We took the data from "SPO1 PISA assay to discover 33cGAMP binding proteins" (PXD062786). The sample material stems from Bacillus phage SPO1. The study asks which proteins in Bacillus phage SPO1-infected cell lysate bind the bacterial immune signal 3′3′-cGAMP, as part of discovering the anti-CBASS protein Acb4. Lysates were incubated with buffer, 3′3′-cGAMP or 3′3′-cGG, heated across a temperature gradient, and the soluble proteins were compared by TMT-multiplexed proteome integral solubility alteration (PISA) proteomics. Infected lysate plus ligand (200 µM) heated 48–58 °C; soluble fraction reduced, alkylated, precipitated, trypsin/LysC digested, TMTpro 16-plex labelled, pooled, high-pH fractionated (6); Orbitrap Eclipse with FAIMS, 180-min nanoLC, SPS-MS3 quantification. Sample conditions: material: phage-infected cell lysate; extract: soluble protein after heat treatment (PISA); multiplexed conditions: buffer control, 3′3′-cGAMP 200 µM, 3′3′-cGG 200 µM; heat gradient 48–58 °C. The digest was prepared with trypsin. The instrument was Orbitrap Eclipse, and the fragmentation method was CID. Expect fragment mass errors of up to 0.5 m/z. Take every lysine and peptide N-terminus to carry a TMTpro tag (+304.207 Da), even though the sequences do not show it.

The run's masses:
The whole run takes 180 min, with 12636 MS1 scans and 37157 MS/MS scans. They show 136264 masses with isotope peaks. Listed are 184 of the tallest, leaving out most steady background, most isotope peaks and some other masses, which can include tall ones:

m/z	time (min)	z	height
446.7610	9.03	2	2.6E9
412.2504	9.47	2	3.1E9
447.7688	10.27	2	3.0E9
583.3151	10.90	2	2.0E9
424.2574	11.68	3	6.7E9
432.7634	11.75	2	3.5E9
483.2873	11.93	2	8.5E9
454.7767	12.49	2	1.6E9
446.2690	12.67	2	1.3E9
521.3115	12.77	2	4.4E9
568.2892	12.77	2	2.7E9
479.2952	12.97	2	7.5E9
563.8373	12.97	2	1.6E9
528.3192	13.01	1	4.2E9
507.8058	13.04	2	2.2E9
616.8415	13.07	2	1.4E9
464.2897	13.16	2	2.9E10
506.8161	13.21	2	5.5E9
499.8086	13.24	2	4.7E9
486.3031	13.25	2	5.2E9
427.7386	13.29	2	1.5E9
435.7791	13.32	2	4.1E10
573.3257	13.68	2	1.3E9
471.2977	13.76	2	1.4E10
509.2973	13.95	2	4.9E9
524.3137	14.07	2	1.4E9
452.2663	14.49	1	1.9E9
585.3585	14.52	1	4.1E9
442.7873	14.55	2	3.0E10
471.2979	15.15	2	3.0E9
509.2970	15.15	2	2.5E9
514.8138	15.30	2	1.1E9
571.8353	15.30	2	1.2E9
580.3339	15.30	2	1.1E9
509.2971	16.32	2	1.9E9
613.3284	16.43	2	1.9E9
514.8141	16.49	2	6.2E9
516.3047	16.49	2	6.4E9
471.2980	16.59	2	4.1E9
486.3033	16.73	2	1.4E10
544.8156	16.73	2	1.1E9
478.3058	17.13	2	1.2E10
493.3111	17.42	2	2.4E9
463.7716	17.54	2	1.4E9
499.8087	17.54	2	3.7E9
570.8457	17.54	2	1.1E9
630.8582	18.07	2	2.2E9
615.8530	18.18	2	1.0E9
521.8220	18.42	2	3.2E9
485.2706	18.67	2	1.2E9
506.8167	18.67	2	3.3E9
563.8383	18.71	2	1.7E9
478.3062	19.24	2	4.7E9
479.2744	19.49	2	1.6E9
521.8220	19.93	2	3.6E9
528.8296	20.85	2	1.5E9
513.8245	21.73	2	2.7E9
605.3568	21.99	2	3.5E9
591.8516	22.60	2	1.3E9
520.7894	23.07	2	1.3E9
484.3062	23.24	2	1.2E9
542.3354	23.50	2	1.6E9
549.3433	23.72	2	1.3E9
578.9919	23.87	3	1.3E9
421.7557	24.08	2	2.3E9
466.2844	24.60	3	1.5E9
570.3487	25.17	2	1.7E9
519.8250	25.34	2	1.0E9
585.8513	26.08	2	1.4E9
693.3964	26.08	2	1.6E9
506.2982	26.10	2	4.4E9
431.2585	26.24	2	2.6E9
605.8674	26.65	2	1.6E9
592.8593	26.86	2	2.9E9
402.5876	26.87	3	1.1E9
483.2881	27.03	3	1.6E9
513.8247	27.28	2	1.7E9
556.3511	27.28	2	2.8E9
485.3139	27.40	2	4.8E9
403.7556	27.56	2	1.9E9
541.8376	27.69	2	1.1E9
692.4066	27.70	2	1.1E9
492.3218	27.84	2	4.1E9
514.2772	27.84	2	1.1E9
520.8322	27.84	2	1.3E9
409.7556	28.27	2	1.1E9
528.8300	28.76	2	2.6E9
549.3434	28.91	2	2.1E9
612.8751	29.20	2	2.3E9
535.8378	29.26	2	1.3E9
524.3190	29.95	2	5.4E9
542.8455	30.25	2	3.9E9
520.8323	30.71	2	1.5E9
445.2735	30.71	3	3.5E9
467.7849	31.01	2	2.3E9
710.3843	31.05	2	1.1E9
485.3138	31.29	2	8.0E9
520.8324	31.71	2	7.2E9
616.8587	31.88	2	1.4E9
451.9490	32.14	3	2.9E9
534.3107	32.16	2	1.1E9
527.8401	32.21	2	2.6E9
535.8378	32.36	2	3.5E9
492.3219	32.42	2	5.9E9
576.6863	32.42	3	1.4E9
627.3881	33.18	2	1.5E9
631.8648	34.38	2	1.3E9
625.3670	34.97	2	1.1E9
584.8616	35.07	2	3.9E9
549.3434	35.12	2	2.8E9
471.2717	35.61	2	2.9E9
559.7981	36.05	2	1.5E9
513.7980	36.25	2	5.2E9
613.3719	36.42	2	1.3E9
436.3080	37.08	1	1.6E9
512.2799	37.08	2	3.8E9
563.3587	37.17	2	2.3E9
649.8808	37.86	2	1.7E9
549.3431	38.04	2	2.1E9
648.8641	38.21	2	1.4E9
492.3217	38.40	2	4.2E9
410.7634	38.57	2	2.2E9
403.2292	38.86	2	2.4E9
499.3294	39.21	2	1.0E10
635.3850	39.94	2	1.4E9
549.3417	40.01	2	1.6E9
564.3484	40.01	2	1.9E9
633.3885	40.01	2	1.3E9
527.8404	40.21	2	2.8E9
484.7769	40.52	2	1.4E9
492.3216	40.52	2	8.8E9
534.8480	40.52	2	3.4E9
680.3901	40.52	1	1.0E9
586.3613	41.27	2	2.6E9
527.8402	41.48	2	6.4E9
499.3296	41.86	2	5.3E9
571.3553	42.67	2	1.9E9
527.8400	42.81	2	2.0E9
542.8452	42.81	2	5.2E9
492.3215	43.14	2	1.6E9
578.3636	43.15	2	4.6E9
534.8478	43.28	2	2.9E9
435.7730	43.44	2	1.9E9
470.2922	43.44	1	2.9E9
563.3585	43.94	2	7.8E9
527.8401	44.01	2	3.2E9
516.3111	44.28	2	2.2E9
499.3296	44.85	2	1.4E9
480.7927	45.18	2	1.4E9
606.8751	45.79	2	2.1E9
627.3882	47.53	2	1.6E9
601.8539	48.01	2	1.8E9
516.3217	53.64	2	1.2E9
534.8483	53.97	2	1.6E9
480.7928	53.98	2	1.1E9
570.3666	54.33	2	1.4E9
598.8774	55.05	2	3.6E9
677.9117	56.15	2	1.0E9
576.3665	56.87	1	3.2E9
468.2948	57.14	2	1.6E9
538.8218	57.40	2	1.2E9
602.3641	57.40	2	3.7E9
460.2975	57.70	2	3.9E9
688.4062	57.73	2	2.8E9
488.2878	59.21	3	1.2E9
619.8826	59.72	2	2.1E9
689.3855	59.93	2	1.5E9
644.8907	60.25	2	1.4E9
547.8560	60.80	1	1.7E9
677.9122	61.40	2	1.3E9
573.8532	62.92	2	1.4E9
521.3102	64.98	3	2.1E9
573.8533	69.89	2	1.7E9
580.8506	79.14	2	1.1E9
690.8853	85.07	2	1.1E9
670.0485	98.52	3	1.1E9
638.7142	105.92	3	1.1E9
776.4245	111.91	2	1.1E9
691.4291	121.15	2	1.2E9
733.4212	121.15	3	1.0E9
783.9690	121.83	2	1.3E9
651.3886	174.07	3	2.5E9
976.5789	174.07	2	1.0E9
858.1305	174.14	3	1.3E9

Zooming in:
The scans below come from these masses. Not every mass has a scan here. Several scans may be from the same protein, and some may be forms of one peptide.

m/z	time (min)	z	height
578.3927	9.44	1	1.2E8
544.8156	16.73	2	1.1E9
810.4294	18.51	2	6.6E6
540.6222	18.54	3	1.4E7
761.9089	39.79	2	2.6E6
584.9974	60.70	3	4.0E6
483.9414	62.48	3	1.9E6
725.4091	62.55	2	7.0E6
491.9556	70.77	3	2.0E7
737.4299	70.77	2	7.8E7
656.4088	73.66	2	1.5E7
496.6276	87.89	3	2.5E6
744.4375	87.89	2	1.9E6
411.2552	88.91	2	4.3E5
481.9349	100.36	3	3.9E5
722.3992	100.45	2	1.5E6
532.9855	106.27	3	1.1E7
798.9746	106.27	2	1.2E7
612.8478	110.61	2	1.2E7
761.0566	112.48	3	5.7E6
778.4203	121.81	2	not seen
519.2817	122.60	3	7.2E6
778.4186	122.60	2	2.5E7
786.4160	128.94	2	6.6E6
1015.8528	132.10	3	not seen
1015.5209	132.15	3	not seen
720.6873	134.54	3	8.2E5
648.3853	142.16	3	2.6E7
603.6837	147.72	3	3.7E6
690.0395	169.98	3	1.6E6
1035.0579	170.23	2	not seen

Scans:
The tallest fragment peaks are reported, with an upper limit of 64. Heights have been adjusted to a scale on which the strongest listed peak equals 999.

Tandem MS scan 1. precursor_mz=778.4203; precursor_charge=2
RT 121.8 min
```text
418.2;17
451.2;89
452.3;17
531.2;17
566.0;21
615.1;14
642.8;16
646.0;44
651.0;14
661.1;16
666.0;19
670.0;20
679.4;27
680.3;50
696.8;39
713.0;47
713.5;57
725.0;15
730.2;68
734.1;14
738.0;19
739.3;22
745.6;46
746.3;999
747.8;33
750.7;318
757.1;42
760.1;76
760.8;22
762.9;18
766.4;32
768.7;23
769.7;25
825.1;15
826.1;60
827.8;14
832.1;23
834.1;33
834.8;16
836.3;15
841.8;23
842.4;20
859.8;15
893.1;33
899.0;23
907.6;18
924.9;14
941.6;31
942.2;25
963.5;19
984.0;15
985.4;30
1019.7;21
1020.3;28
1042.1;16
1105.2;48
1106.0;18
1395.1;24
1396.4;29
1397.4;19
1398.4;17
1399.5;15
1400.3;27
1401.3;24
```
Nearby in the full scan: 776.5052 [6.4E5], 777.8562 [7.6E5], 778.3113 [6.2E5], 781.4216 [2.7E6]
Sequence: M(+15.99)YDFLDK - 90%
Annotation:
ion	m/z
y1	451.2
y1 isotope	452.3
y3	679.4
b3	730.2

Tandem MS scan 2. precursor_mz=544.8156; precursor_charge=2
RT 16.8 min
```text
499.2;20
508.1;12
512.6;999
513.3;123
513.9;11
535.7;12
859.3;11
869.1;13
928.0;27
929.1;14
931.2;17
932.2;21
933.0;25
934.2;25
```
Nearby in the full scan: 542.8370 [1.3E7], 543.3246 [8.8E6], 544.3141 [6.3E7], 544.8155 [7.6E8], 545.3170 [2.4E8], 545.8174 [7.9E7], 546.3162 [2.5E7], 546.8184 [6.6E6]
Sequence: no confident match

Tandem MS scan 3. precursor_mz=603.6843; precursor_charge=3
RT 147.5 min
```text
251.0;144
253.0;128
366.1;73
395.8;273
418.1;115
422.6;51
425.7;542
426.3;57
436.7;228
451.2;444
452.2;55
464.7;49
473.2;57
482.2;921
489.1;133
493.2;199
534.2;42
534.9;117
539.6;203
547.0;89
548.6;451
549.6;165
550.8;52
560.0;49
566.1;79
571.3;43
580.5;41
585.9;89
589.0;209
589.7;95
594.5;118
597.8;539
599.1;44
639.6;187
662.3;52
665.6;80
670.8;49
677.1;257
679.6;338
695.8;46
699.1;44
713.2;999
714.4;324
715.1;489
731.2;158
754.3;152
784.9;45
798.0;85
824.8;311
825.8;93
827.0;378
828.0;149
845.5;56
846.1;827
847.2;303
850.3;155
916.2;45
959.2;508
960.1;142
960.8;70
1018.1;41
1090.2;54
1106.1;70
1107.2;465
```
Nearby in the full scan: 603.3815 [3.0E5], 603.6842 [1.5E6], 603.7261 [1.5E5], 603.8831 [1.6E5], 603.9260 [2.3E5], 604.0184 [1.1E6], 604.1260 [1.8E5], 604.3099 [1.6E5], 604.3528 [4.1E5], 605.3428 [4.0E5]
Sequence: IALEDLHDFK - 99%
Annotation:
ion	m/z
b1	418.1
y4++	425.7
y1	451.2
y1 isotope	452.2
y5-H2O++	473.2
y5++	482.2
b2	489.1
y6++ or b7-H2O++	539.6
b7++	548.6
p-H2O+++	597.8
b9-H2O++	670.8
b9++	679.6
y3	713.2
y3 isotope	714.4
b4	731.2
b5	846.1
b5 isotope	847.2
y4	850.3

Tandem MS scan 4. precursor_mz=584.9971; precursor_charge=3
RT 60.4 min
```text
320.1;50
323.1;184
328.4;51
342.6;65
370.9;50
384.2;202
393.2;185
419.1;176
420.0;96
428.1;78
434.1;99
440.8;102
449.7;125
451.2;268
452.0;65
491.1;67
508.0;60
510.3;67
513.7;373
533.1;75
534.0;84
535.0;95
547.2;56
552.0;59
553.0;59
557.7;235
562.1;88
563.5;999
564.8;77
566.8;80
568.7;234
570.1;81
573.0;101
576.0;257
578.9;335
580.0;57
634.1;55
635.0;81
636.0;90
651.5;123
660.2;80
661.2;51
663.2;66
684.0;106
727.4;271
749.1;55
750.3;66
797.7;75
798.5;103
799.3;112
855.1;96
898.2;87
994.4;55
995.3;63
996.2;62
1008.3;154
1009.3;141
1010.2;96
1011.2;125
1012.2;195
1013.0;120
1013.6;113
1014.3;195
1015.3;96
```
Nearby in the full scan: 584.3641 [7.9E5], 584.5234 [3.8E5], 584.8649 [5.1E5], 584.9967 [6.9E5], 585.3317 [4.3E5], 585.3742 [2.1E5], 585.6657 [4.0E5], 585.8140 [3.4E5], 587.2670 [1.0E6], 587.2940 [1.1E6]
Sequence: ELHTIQM(+15.99)EK - 99%
Annotation:
ion	m/z
b3++	342.6
b4-H2O++	384.2
b4++	393.2
y4++	428.1
b1	434.1
b5-H2O++ or y8+++	440.8
b5++	449.7
y1	451.2
y1 isotope	452.0
b6++	513.7
y6++	535.0
b2	547.2
y2-H2O	562.1
p-H2O+++	578.9
y8++	660.2
y3	727.4
b5	898.2

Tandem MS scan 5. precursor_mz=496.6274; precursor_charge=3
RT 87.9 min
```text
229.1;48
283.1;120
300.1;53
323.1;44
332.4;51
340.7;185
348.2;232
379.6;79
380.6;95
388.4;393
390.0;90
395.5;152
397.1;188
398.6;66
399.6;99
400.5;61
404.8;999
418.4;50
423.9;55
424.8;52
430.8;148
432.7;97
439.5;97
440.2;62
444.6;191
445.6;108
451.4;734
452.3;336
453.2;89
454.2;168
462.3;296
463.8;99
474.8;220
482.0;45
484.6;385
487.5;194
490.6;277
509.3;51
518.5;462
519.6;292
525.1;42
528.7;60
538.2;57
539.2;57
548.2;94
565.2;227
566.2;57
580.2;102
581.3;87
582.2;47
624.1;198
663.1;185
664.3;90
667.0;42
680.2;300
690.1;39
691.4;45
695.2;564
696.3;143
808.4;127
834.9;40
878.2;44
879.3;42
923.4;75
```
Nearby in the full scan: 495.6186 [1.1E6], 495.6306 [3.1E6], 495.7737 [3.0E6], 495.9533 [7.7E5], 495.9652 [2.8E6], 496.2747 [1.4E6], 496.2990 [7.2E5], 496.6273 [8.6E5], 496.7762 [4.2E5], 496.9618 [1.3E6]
Sequence: GYVALDNK - 99%
Annotation:
ion	m/z
y2++	283.1
y3++	340.7
b4++	348.2
y4++	397.1
b5++	404.8
y5++	432.7
y1	451.4
b6++	462.3
p-H2O+++	490.6
b2	525.1
y2-NH3	548.2
y2	565.2
y2 isotope	566.2
b3	624.1
y3	680.2
b4	695.2
b4 isotope	696.3
b5	808.4
b6	923.4

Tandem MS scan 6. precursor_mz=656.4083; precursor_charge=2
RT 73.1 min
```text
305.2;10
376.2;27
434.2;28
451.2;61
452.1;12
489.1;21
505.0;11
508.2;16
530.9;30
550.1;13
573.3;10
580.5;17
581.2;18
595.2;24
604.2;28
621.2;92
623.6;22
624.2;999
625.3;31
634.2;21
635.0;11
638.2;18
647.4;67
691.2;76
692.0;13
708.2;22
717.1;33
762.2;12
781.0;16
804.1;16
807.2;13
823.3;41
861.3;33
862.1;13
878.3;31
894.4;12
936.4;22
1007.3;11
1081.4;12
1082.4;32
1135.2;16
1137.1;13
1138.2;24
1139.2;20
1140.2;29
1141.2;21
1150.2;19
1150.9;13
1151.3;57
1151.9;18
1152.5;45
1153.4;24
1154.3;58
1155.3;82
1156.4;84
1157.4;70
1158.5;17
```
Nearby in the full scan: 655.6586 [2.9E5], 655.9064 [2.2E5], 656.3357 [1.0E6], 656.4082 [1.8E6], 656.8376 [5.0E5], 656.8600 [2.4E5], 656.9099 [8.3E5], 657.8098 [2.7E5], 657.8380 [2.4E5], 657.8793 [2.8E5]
Sequence: EAVLSGK - 75%; or AISDAVK - 5%
Annotation for the first candidate:
ion	m/z
y1	451.2
y1 isotope	452.1
y2	508.2
y3	595.2
b3	604.2
p-H2O++	647.4
y4-NH3	691.2
y4-NH3 isotope	692.0
y4	708.2
b6	861.3
b6 isotope	862.1
y6	878.3

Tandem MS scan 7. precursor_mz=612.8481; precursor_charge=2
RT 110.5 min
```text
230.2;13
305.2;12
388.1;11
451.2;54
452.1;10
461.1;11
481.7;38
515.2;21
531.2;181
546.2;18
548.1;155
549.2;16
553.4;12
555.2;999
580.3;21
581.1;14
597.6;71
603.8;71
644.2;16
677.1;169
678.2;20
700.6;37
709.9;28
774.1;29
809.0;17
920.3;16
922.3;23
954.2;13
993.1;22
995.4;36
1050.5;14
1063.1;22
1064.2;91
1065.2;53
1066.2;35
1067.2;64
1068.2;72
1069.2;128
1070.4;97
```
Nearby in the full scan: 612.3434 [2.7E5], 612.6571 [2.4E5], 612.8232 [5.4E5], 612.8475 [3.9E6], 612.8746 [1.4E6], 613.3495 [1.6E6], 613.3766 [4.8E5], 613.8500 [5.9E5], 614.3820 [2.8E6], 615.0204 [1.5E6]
Sequence: FEEVLAGR - 90%
Annotation:
ion	m/z
y5	515.2
p-H2O++	603.8
b3	709.9
b5	922.3
b6	993.1

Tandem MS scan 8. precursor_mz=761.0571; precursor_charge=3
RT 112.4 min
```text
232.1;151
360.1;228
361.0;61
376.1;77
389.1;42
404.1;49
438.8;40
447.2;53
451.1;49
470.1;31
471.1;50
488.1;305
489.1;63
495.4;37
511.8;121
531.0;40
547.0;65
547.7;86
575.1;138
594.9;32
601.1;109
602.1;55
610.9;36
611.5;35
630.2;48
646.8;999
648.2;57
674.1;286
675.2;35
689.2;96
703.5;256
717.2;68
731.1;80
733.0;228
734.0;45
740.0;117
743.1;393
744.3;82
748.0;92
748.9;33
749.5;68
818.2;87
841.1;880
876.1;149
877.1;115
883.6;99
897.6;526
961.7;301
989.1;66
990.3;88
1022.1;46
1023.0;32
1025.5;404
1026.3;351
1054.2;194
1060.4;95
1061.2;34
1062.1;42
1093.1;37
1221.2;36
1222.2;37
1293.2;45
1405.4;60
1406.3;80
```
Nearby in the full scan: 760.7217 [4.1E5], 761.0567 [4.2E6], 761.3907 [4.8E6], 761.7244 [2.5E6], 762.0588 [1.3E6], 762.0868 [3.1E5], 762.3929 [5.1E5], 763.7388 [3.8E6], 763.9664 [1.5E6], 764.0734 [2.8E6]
Sequence: VEGVEGM(+15.99)AQALQM(+15.99)IQQGR - 99%
Annotation:
ion	m/z
y2	232.1
y3	360.1
y3 isotope	361.0
a1	376.1
b1	404.1
y4-H2O	470.1
y4-NH3	471.1
y4	488.1
y4 isotope	489.1
b7++	511.8
y10++	594.9
y5	601.1
y5 isotope	602.1
y11++	630.2
b10++	646.8
b4	689.2
b11++	703.5
y6-NH3	731.1
y6	748.0
y6 isotope	748.9
b5	818.2
b13++	841.1
y7	876.1
b14++	897.6
b15++	961.7
b16++	1025.5
b17++	1054.2
y9	1060.4
y9 isotope	1061.2
b9	1221.2
b11	1405.4
y12	1406.3

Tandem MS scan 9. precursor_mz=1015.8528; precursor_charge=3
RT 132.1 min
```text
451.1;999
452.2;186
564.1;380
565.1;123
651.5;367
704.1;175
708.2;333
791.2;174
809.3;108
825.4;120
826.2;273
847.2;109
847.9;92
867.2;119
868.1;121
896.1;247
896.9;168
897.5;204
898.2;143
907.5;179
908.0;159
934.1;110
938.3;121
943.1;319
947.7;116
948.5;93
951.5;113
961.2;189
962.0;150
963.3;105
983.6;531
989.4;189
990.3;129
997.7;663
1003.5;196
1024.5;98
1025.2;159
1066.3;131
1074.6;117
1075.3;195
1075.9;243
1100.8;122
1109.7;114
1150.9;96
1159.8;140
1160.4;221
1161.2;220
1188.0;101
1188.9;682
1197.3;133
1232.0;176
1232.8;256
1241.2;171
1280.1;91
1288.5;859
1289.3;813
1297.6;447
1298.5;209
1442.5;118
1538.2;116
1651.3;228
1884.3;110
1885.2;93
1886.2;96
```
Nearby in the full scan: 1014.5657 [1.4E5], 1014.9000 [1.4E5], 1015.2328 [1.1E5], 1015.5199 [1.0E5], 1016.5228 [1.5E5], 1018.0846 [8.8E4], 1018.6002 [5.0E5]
Sequence: DGNIYAGNQDGQLYAYTSTGSLK picked at isotope +1 - 99%
Annotation:
ion	m/z
y1	451.1
y1 isotope	452.2
y2	564.1
y2 isotope	565.1
y3	651.5
b4	704.1
y4	708.2
y5	809.3
b13++	826.2
y13++	847.2
b5	867.2
b14++	907.5
b6	938.3
b15++	943.1
y7	997.7
b16++	1024.5
y16++	1025.2
b17++	1075.3
b19-H2O++	1159.8
y8	1160.4
b20++	1197.3
b21-H2O++	1232.0
b21++	1241.2
b22-H2O++	1288.5
b22++	1297.6

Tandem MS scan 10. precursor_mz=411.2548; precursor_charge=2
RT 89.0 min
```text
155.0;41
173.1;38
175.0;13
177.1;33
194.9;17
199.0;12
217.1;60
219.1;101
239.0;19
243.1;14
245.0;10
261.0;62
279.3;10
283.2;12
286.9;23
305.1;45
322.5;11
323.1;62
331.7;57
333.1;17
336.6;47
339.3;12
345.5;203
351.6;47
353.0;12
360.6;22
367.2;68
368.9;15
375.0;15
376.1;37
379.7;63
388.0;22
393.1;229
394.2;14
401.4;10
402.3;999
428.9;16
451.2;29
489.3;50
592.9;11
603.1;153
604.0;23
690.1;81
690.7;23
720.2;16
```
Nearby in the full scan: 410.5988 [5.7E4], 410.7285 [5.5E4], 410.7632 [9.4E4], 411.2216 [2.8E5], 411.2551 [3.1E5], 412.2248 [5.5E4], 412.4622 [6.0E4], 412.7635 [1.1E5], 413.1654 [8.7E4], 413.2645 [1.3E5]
Sequence: no confident match

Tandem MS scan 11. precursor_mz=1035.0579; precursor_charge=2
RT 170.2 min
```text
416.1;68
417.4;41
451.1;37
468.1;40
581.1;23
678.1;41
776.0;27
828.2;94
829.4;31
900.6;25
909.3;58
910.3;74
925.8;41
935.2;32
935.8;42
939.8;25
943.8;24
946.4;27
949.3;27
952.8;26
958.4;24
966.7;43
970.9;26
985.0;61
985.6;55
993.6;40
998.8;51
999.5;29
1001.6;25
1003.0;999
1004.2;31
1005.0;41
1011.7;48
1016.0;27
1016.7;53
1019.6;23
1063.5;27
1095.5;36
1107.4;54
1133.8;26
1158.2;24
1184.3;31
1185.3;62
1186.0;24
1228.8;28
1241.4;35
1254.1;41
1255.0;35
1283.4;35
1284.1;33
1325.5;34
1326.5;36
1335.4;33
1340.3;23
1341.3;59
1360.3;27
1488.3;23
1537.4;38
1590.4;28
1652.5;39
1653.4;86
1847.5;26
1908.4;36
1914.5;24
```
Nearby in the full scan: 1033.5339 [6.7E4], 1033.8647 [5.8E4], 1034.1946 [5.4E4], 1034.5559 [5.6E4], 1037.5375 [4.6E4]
Sequence: YLM(+15.99)GVGSPDALIDGAIR picked at isotope +1 - 50%
Annotation:
ion	m/z
y4	416.1
b1	468.1
b2	581.1
y8	828.2
b8-H2O	1107.4
y12	1184.3
b12	1537.4
b13	1652.5

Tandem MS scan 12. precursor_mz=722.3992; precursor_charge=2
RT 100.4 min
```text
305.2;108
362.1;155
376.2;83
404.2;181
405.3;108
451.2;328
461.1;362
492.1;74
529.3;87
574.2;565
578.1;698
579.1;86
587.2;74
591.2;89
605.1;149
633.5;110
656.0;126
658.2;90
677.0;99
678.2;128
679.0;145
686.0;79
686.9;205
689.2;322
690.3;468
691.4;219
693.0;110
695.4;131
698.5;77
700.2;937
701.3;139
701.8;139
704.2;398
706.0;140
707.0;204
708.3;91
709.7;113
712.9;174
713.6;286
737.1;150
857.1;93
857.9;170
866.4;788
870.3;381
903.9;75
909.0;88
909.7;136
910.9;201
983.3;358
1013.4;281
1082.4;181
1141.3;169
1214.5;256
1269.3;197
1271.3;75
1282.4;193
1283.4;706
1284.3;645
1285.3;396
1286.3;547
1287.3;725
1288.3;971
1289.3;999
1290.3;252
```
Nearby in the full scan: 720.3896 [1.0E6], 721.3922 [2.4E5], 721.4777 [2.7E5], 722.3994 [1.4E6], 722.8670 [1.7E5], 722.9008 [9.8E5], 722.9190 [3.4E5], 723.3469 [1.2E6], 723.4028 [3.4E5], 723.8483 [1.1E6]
Sequence: GVIYEFQQR - 99%
Annotation:
ion	m/z
b1	362.1
b2	461.1
y7++	492.1
b3	574.2
y4	578.1
y4 isotope	579.1
y5	707.0
b4	737.1
b5	866.4
y6	870.3
y7	983.3
b6	1013.4
y8	1082.4
b7	1141.3
b8	1269.3

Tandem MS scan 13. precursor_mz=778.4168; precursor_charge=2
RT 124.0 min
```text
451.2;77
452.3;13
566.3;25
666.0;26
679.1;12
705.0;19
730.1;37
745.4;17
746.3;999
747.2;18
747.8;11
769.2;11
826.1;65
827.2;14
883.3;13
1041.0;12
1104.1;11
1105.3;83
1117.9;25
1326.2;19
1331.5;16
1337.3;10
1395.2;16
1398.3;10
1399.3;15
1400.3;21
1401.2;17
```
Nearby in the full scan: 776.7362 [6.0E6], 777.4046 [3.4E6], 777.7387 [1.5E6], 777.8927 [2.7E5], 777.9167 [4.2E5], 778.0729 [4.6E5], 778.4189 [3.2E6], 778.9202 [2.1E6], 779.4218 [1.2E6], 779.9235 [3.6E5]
Sequence: M(+15.99)YDFLDK - 99%
Annotation:
ion	m/z
y1	451.2
y1 isotope	452.3
y2	566.3
b3	730.1
y4	826.1
y4 isotope	827.2
b6	1105.3

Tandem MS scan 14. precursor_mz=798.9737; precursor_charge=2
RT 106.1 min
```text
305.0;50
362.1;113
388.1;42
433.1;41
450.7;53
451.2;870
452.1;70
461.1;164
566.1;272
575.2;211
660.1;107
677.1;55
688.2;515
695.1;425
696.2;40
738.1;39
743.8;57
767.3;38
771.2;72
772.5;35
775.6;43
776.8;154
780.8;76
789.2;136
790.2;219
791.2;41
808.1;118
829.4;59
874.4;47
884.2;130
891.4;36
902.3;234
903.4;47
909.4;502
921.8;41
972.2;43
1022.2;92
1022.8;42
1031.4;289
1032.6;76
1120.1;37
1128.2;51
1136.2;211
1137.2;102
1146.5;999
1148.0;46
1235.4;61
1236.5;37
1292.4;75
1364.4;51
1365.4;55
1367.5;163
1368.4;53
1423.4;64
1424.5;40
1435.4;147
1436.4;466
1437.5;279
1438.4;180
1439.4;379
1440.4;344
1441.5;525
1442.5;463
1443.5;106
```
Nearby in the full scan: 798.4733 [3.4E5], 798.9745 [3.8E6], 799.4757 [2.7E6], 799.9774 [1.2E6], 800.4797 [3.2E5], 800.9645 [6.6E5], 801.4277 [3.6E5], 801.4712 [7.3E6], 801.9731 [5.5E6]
Sequence: GVNITIEDK - 99%
Annotation:
ion	m/z
b1	362.1
y1	451.2
y1 isotope	452.1
b2	461.1
y2	566.1
b3	575.2
y3-H2O	677.1
b4	688.2
y3	695.1
y3 isotope	696.2
b5-H2O	771.2
b5	789.2
y4	808.1
a6	874.4
b6-H2O	884.2
y5-H2O	891.4
b6	902.3
b6 isotope	903.4
y5	909.4
y6	1022.2
b7	1031.4
y7	1136.2
y7 isotope	1137.2
b8	1146.5
y8	1235.4
y8 isotope	1236.5

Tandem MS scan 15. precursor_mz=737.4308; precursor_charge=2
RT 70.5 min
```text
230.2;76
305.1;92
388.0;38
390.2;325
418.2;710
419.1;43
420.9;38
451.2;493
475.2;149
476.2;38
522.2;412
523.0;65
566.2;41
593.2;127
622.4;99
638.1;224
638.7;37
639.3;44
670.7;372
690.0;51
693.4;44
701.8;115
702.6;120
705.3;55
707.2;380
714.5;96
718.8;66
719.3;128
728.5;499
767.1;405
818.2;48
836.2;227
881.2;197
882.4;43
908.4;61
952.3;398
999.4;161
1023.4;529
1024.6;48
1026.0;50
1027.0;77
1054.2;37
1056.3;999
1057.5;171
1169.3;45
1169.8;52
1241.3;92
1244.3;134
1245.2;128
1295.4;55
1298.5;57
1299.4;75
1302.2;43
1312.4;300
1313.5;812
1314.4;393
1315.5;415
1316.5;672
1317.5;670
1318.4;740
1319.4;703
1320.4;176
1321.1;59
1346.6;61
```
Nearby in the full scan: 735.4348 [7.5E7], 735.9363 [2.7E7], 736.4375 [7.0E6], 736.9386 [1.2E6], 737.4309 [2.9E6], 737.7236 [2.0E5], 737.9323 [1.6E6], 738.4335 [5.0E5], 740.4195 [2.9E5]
Sequence: IGYENAAK - 99%
Annotation:
ion	m/z
a1	390.2
b1	418.2
b1 isotope	419.1
y1	451.2
b2	475.2
b2 isotope	476.2
y2	522.2
y2 isotope	523.0
y3	593.2
b3	638.1
y4	707.2
p-H2O++	728.5
b4	767.1
y5	836.2
b5	881.2
b6	952.3
y6	999.4
b7	1023.4
b7 isotope	1024.6
y7	1056.3
y7 isotope	1057.5

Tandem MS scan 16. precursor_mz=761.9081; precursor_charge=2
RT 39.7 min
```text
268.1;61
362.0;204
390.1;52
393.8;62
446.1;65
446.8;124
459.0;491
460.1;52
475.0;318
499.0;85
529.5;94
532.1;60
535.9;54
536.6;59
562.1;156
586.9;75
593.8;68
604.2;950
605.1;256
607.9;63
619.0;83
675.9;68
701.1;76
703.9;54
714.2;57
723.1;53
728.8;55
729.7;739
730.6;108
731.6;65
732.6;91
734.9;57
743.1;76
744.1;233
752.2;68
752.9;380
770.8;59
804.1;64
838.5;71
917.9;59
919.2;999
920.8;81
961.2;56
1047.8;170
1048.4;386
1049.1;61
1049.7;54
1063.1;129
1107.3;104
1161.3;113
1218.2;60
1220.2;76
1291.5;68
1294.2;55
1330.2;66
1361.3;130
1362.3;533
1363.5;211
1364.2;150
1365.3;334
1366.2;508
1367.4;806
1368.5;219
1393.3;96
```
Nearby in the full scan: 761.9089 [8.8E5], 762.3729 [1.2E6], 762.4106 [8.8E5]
Sequence: GISGGQDSTLAGR - 99%
Annotation:
ion	m/z
b1	362.0
b2	475.0
y5-H2O	499.0
b3	562.1
y6	604.2
y6 isotope	605.1
b4	619.0
y7-H2O	701.1
p-H2O++	752.9
b6	804.1
b7	919.2
y10	961.2
y11	1048.4
b9	1107.3
y12	1161.3
b10	1220.2
b11	1291.5

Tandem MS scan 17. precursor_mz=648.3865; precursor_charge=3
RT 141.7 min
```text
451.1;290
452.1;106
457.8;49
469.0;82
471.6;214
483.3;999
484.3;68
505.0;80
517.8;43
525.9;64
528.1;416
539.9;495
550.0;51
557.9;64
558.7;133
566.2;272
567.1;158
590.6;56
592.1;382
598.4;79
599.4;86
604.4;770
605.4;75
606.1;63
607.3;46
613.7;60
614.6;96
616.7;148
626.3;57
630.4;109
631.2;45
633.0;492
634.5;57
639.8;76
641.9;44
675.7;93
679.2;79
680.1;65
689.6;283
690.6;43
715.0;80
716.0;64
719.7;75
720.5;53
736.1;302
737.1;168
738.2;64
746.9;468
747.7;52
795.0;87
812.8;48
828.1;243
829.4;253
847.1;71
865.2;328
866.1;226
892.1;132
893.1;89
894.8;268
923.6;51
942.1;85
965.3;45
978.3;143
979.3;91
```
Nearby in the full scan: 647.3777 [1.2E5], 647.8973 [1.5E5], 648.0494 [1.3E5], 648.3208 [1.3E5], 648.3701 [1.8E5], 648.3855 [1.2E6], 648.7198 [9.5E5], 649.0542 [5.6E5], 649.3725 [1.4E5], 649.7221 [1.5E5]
Sequence: AEPILHIEGLDK - 99%
Annotation:
ion	m/z
y1	451.1
y1 isotope	452.1
b6++	483.3
b2	505.0
b7++	539.9
y2	566.2
b8++	604.4
y8++	614.6
b9++	633.0
y3	679.2
y10++	719.7
y4	736.1
y4 isotope	737.1
b11++	746.9
y5	865.2
y5 isotope	866.1
b6	965.3
y6	978.3
y6 isotope	979.3

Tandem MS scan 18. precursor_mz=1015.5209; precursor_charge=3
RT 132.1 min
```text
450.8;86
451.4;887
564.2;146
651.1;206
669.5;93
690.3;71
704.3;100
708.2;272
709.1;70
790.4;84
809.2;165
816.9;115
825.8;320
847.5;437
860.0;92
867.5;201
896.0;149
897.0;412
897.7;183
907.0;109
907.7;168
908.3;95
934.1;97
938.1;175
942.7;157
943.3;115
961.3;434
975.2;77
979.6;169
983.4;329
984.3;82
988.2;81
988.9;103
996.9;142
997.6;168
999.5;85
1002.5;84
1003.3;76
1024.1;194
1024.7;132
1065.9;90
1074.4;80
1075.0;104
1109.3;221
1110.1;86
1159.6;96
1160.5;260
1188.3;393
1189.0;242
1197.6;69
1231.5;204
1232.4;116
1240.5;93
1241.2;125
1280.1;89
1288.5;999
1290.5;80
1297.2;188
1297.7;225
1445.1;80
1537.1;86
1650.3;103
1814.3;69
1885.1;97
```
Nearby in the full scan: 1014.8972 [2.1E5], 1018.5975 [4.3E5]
Sequence: DGNIYAGNQDGQLYAYTSTGSLK - 99%
Annotation:
ion	m/z
y1	451.4
y2	564.2
y3	651.1
y4-H2O	690.3
b4	704.3
y4	708.2
y4 isotope	709.1
y5	809.2
b13-H2O++	816.9
b13++	825.8
y13++	847.5
b5	867.5
b14++	907.7
b15++	942.7
y7	997.6
b16++	1024.7
b17-H2O++	1065.9
b17++	1075.0
b8	1109.3
b8 isotope	1110.1
y8	1160.5
b20-H2O++	1188.3
b20++	1197.6
y9	1231.5
y9 isotope	1232.4
b21++	1241.2
b22-H2O++	1288.5
b22++	1297.7

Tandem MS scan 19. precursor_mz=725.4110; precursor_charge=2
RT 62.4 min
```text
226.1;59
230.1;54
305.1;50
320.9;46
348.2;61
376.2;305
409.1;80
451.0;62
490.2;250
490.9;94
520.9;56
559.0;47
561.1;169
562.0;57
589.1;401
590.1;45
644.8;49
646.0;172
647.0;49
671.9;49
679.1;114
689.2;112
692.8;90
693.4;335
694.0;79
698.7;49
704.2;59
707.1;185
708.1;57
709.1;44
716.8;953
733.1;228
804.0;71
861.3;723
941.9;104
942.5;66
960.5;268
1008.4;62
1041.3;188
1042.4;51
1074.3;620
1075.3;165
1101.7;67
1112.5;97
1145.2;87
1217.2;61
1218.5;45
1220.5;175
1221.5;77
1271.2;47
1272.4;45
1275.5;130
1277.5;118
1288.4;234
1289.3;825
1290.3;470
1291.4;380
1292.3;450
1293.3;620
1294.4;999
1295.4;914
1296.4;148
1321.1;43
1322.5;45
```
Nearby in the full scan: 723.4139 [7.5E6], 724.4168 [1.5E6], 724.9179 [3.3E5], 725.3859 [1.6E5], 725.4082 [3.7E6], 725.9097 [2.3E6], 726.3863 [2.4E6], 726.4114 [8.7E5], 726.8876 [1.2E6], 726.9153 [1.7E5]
Sequence: ANVGAPQVAYR - 99%
Annotation:
ion	m/z
y2-NH3	320.9
a1	348.2
b1	376.2
y3	409.1
b2	490.2
a3	561.1
b3	589.1
b3 isotope	590.1
b4	646.0
b4 isotope	647.0
a5	689.2
y6	733.1
y8	861.3
y9	960.5
b8	1041.3
b8 isotope	1042.4
y10	1074.3
y10 isotope	1075.3
b9	1112.5
b10	1275.5

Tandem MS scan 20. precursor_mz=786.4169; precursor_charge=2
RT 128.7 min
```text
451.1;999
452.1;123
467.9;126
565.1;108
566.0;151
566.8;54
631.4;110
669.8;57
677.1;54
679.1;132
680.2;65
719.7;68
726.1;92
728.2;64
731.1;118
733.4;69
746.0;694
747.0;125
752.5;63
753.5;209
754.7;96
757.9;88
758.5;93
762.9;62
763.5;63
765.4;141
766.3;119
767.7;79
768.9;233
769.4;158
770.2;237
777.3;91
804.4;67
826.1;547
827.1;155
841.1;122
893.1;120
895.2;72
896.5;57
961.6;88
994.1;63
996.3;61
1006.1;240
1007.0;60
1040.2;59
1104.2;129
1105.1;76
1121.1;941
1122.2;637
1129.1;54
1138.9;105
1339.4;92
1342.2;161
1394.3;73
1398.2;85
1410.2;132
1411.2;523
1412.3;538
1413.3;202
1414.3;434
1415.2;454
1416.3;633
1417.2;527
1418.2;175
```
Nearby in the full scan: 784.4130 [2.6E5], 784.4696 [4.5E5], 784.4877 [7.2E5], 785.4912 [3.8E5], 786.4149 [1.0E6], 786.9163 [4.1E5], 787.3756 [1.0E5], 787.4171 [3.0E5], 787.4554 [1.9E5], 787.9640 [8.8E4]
Against scan 1, this peptide measures about 15.99 Da heavier. The peaks in common include that scan's y1 and y3. Moved by the same mass: that scan's b3 to 746.0.
Sequence: M(+31.99)YDFLDK - 90%
Annotation:
ion	m/z
y1	451.1
y1 isotope	452.1
b1	467.9
y2	566.0
y2 isotope	566.8
y3	679.1
y3 isotope	680.2
b3	746.0
b3 isotope	747.0
p-H2O++	777.3
y4	826.1
y4 isotope	827.1
b4	893.1
b5	1006.1
b5 isotope	1007.0
y6	1104.2
y6 isotope	1105.1
b6	1121.1
b6 isotope	1122.2

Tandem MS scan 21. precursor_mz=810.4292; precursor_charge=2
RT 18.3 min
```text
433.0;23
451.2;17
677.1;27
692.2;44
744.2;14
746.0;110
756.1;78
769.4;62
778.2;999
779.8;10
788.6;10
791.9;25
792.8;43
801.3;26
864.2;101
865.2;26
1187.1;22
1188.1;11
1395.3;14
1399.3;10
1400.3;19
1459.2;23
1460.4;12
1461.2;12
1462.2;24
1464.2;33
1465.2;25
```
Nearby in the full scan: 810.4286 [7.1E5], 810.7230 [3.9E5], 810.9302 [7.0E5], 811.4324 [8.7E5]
Sequence: QTSQDGTM(+15.99)K - 90%
Annotation:
ion	m/z
y1	451.2
y4	756.1
p-H2O++	801.3
b5	864.2
b5 isotope	865.2

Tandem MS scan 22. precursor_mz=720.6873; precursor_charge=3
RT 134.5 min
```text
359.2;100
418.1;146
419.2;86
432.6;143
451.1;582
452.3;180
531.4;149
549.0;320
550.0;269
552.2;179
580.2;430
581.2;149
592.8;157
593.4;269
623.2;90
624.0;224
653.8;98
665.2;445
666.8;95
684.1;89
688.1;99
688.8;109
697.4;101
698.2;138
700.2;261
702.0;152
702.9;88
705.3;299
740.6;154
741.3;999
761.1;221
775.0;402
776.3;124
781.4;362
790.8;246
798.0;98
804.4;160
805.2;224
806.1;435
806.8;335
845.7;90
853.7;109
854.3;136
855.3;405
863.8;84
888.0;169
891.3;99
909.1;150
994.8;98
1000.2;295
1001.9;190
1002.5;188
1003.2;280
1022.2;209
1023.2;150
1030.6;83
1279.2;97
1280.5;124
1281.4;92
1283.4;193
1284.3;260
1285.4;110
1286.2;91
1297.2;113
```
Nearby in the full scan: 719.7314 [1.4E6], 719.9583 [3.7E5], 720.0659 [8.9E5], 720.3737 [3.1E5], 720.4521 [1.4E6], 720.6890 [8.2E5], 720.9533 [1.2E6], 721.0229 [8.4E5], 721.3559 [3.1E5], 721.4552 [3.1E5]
Sequence: EDPDSFWDFHEK - 70%
Annotation:
ion	m/z
y3++	359.2
y1	451.1
y1 isotope	452.3
b2	549.0
y2	580.2
y2 isotope	581.2
y8++ or y3-NH3	700.2
b4	761.1
b10++	790.8
y10++	806.1
b11++	855.3
y11++	863.8

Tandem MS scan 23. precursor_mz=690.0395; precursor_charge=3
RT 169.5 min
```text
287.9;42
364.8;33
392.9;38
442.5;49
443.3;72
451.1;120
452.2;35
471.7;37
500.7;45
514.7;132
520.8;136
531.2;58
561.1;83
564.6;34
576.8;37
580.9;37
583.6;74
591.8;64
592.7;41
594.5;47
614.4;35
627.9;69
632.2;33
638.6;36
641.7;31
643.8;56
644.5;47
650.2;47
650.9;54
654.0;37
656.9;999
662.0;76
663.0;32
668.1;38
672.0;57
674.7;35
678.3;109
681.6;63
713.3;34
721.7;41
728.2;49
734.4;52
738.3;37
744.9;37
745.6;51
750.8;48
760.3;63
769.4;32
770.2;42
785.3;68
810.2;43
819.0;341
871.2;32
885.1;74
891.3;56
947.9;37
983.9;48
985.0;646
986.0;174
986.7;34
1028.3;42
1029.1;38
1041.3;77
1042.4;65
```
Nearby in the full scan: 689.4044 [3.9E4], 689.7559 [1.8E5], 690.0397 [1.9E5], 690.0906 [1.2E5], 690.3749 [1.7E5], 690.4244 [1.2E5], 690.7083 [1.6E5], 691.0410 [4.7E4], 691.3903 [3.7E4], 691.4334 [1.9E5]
Sequence: YLM(+15.99)GVGSPDALIDGAIR - 90%
Annotation:
ion	m/z
b7++	514.7
y10++	520.8
y5	531.2
y6	644.5
b4	785.3

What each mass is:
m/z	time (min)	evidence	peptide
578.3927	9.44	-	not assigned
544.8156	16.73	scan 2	not assigned
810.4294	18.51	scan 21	QTSQDGTM(+15.99)K
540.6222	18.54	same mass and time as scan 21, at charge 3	QTSQDGTM(+15.99)K
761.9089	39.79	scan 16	GISGGQDSTLAGR
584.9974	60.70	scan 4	ELHTIQM(+15.99)EK
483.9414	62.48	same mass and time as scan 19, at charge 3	ANVGAPQVAYR
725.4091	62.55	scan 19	ANVGAPQVAYR
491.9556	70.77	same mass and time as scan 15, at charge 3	IGYENAAK
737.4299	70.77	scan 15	IGYENAAK
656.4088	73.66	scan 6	EAVLSGK (uncertain)
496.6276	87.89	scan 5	GYVALDNK
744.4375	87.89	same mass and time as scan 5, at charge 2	GYVALDNK
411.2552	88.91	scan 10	not assigned
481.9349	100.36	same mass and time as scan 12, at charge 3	GVIYEFQQR
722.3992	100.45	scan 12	GVIYEFQQR
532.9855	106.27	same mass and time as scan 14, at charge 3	GVNITIEDK
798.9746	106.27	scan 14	GVNITIEDK
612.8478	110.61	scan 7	FEEVLAGR
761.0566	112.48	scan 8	VEGVEGM(+15.99)AQALQM(+15.99)IQQGR
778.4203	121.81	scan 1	M(+15.99)YDFLDK
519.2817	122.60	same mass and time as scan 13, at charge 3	M(+15.99)YDFLDK
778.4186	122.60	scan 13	M(+15.99)YDFLDK
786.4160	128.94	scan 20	M(+31.99)YDFLDK
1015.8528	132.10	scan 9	DGNIYAGNQDGQLYAYTSTGSLK picked at isotope +1
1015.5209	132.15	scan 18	DGNIYAGNQDGQLYAYTSTGSLK
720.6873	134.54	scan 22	EDPDSFWDFHEK (uncertain)
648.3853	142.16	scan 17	AEPILHIEGLDK
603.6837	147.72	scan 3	IALEDLHDFK
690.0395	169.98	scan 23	YLM(+15.99)GVGSPDALIDGAIR
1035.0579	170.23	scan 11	YLM(+15.99)GVGSPDALIDGAIR picked at isotope +1 (uncertain)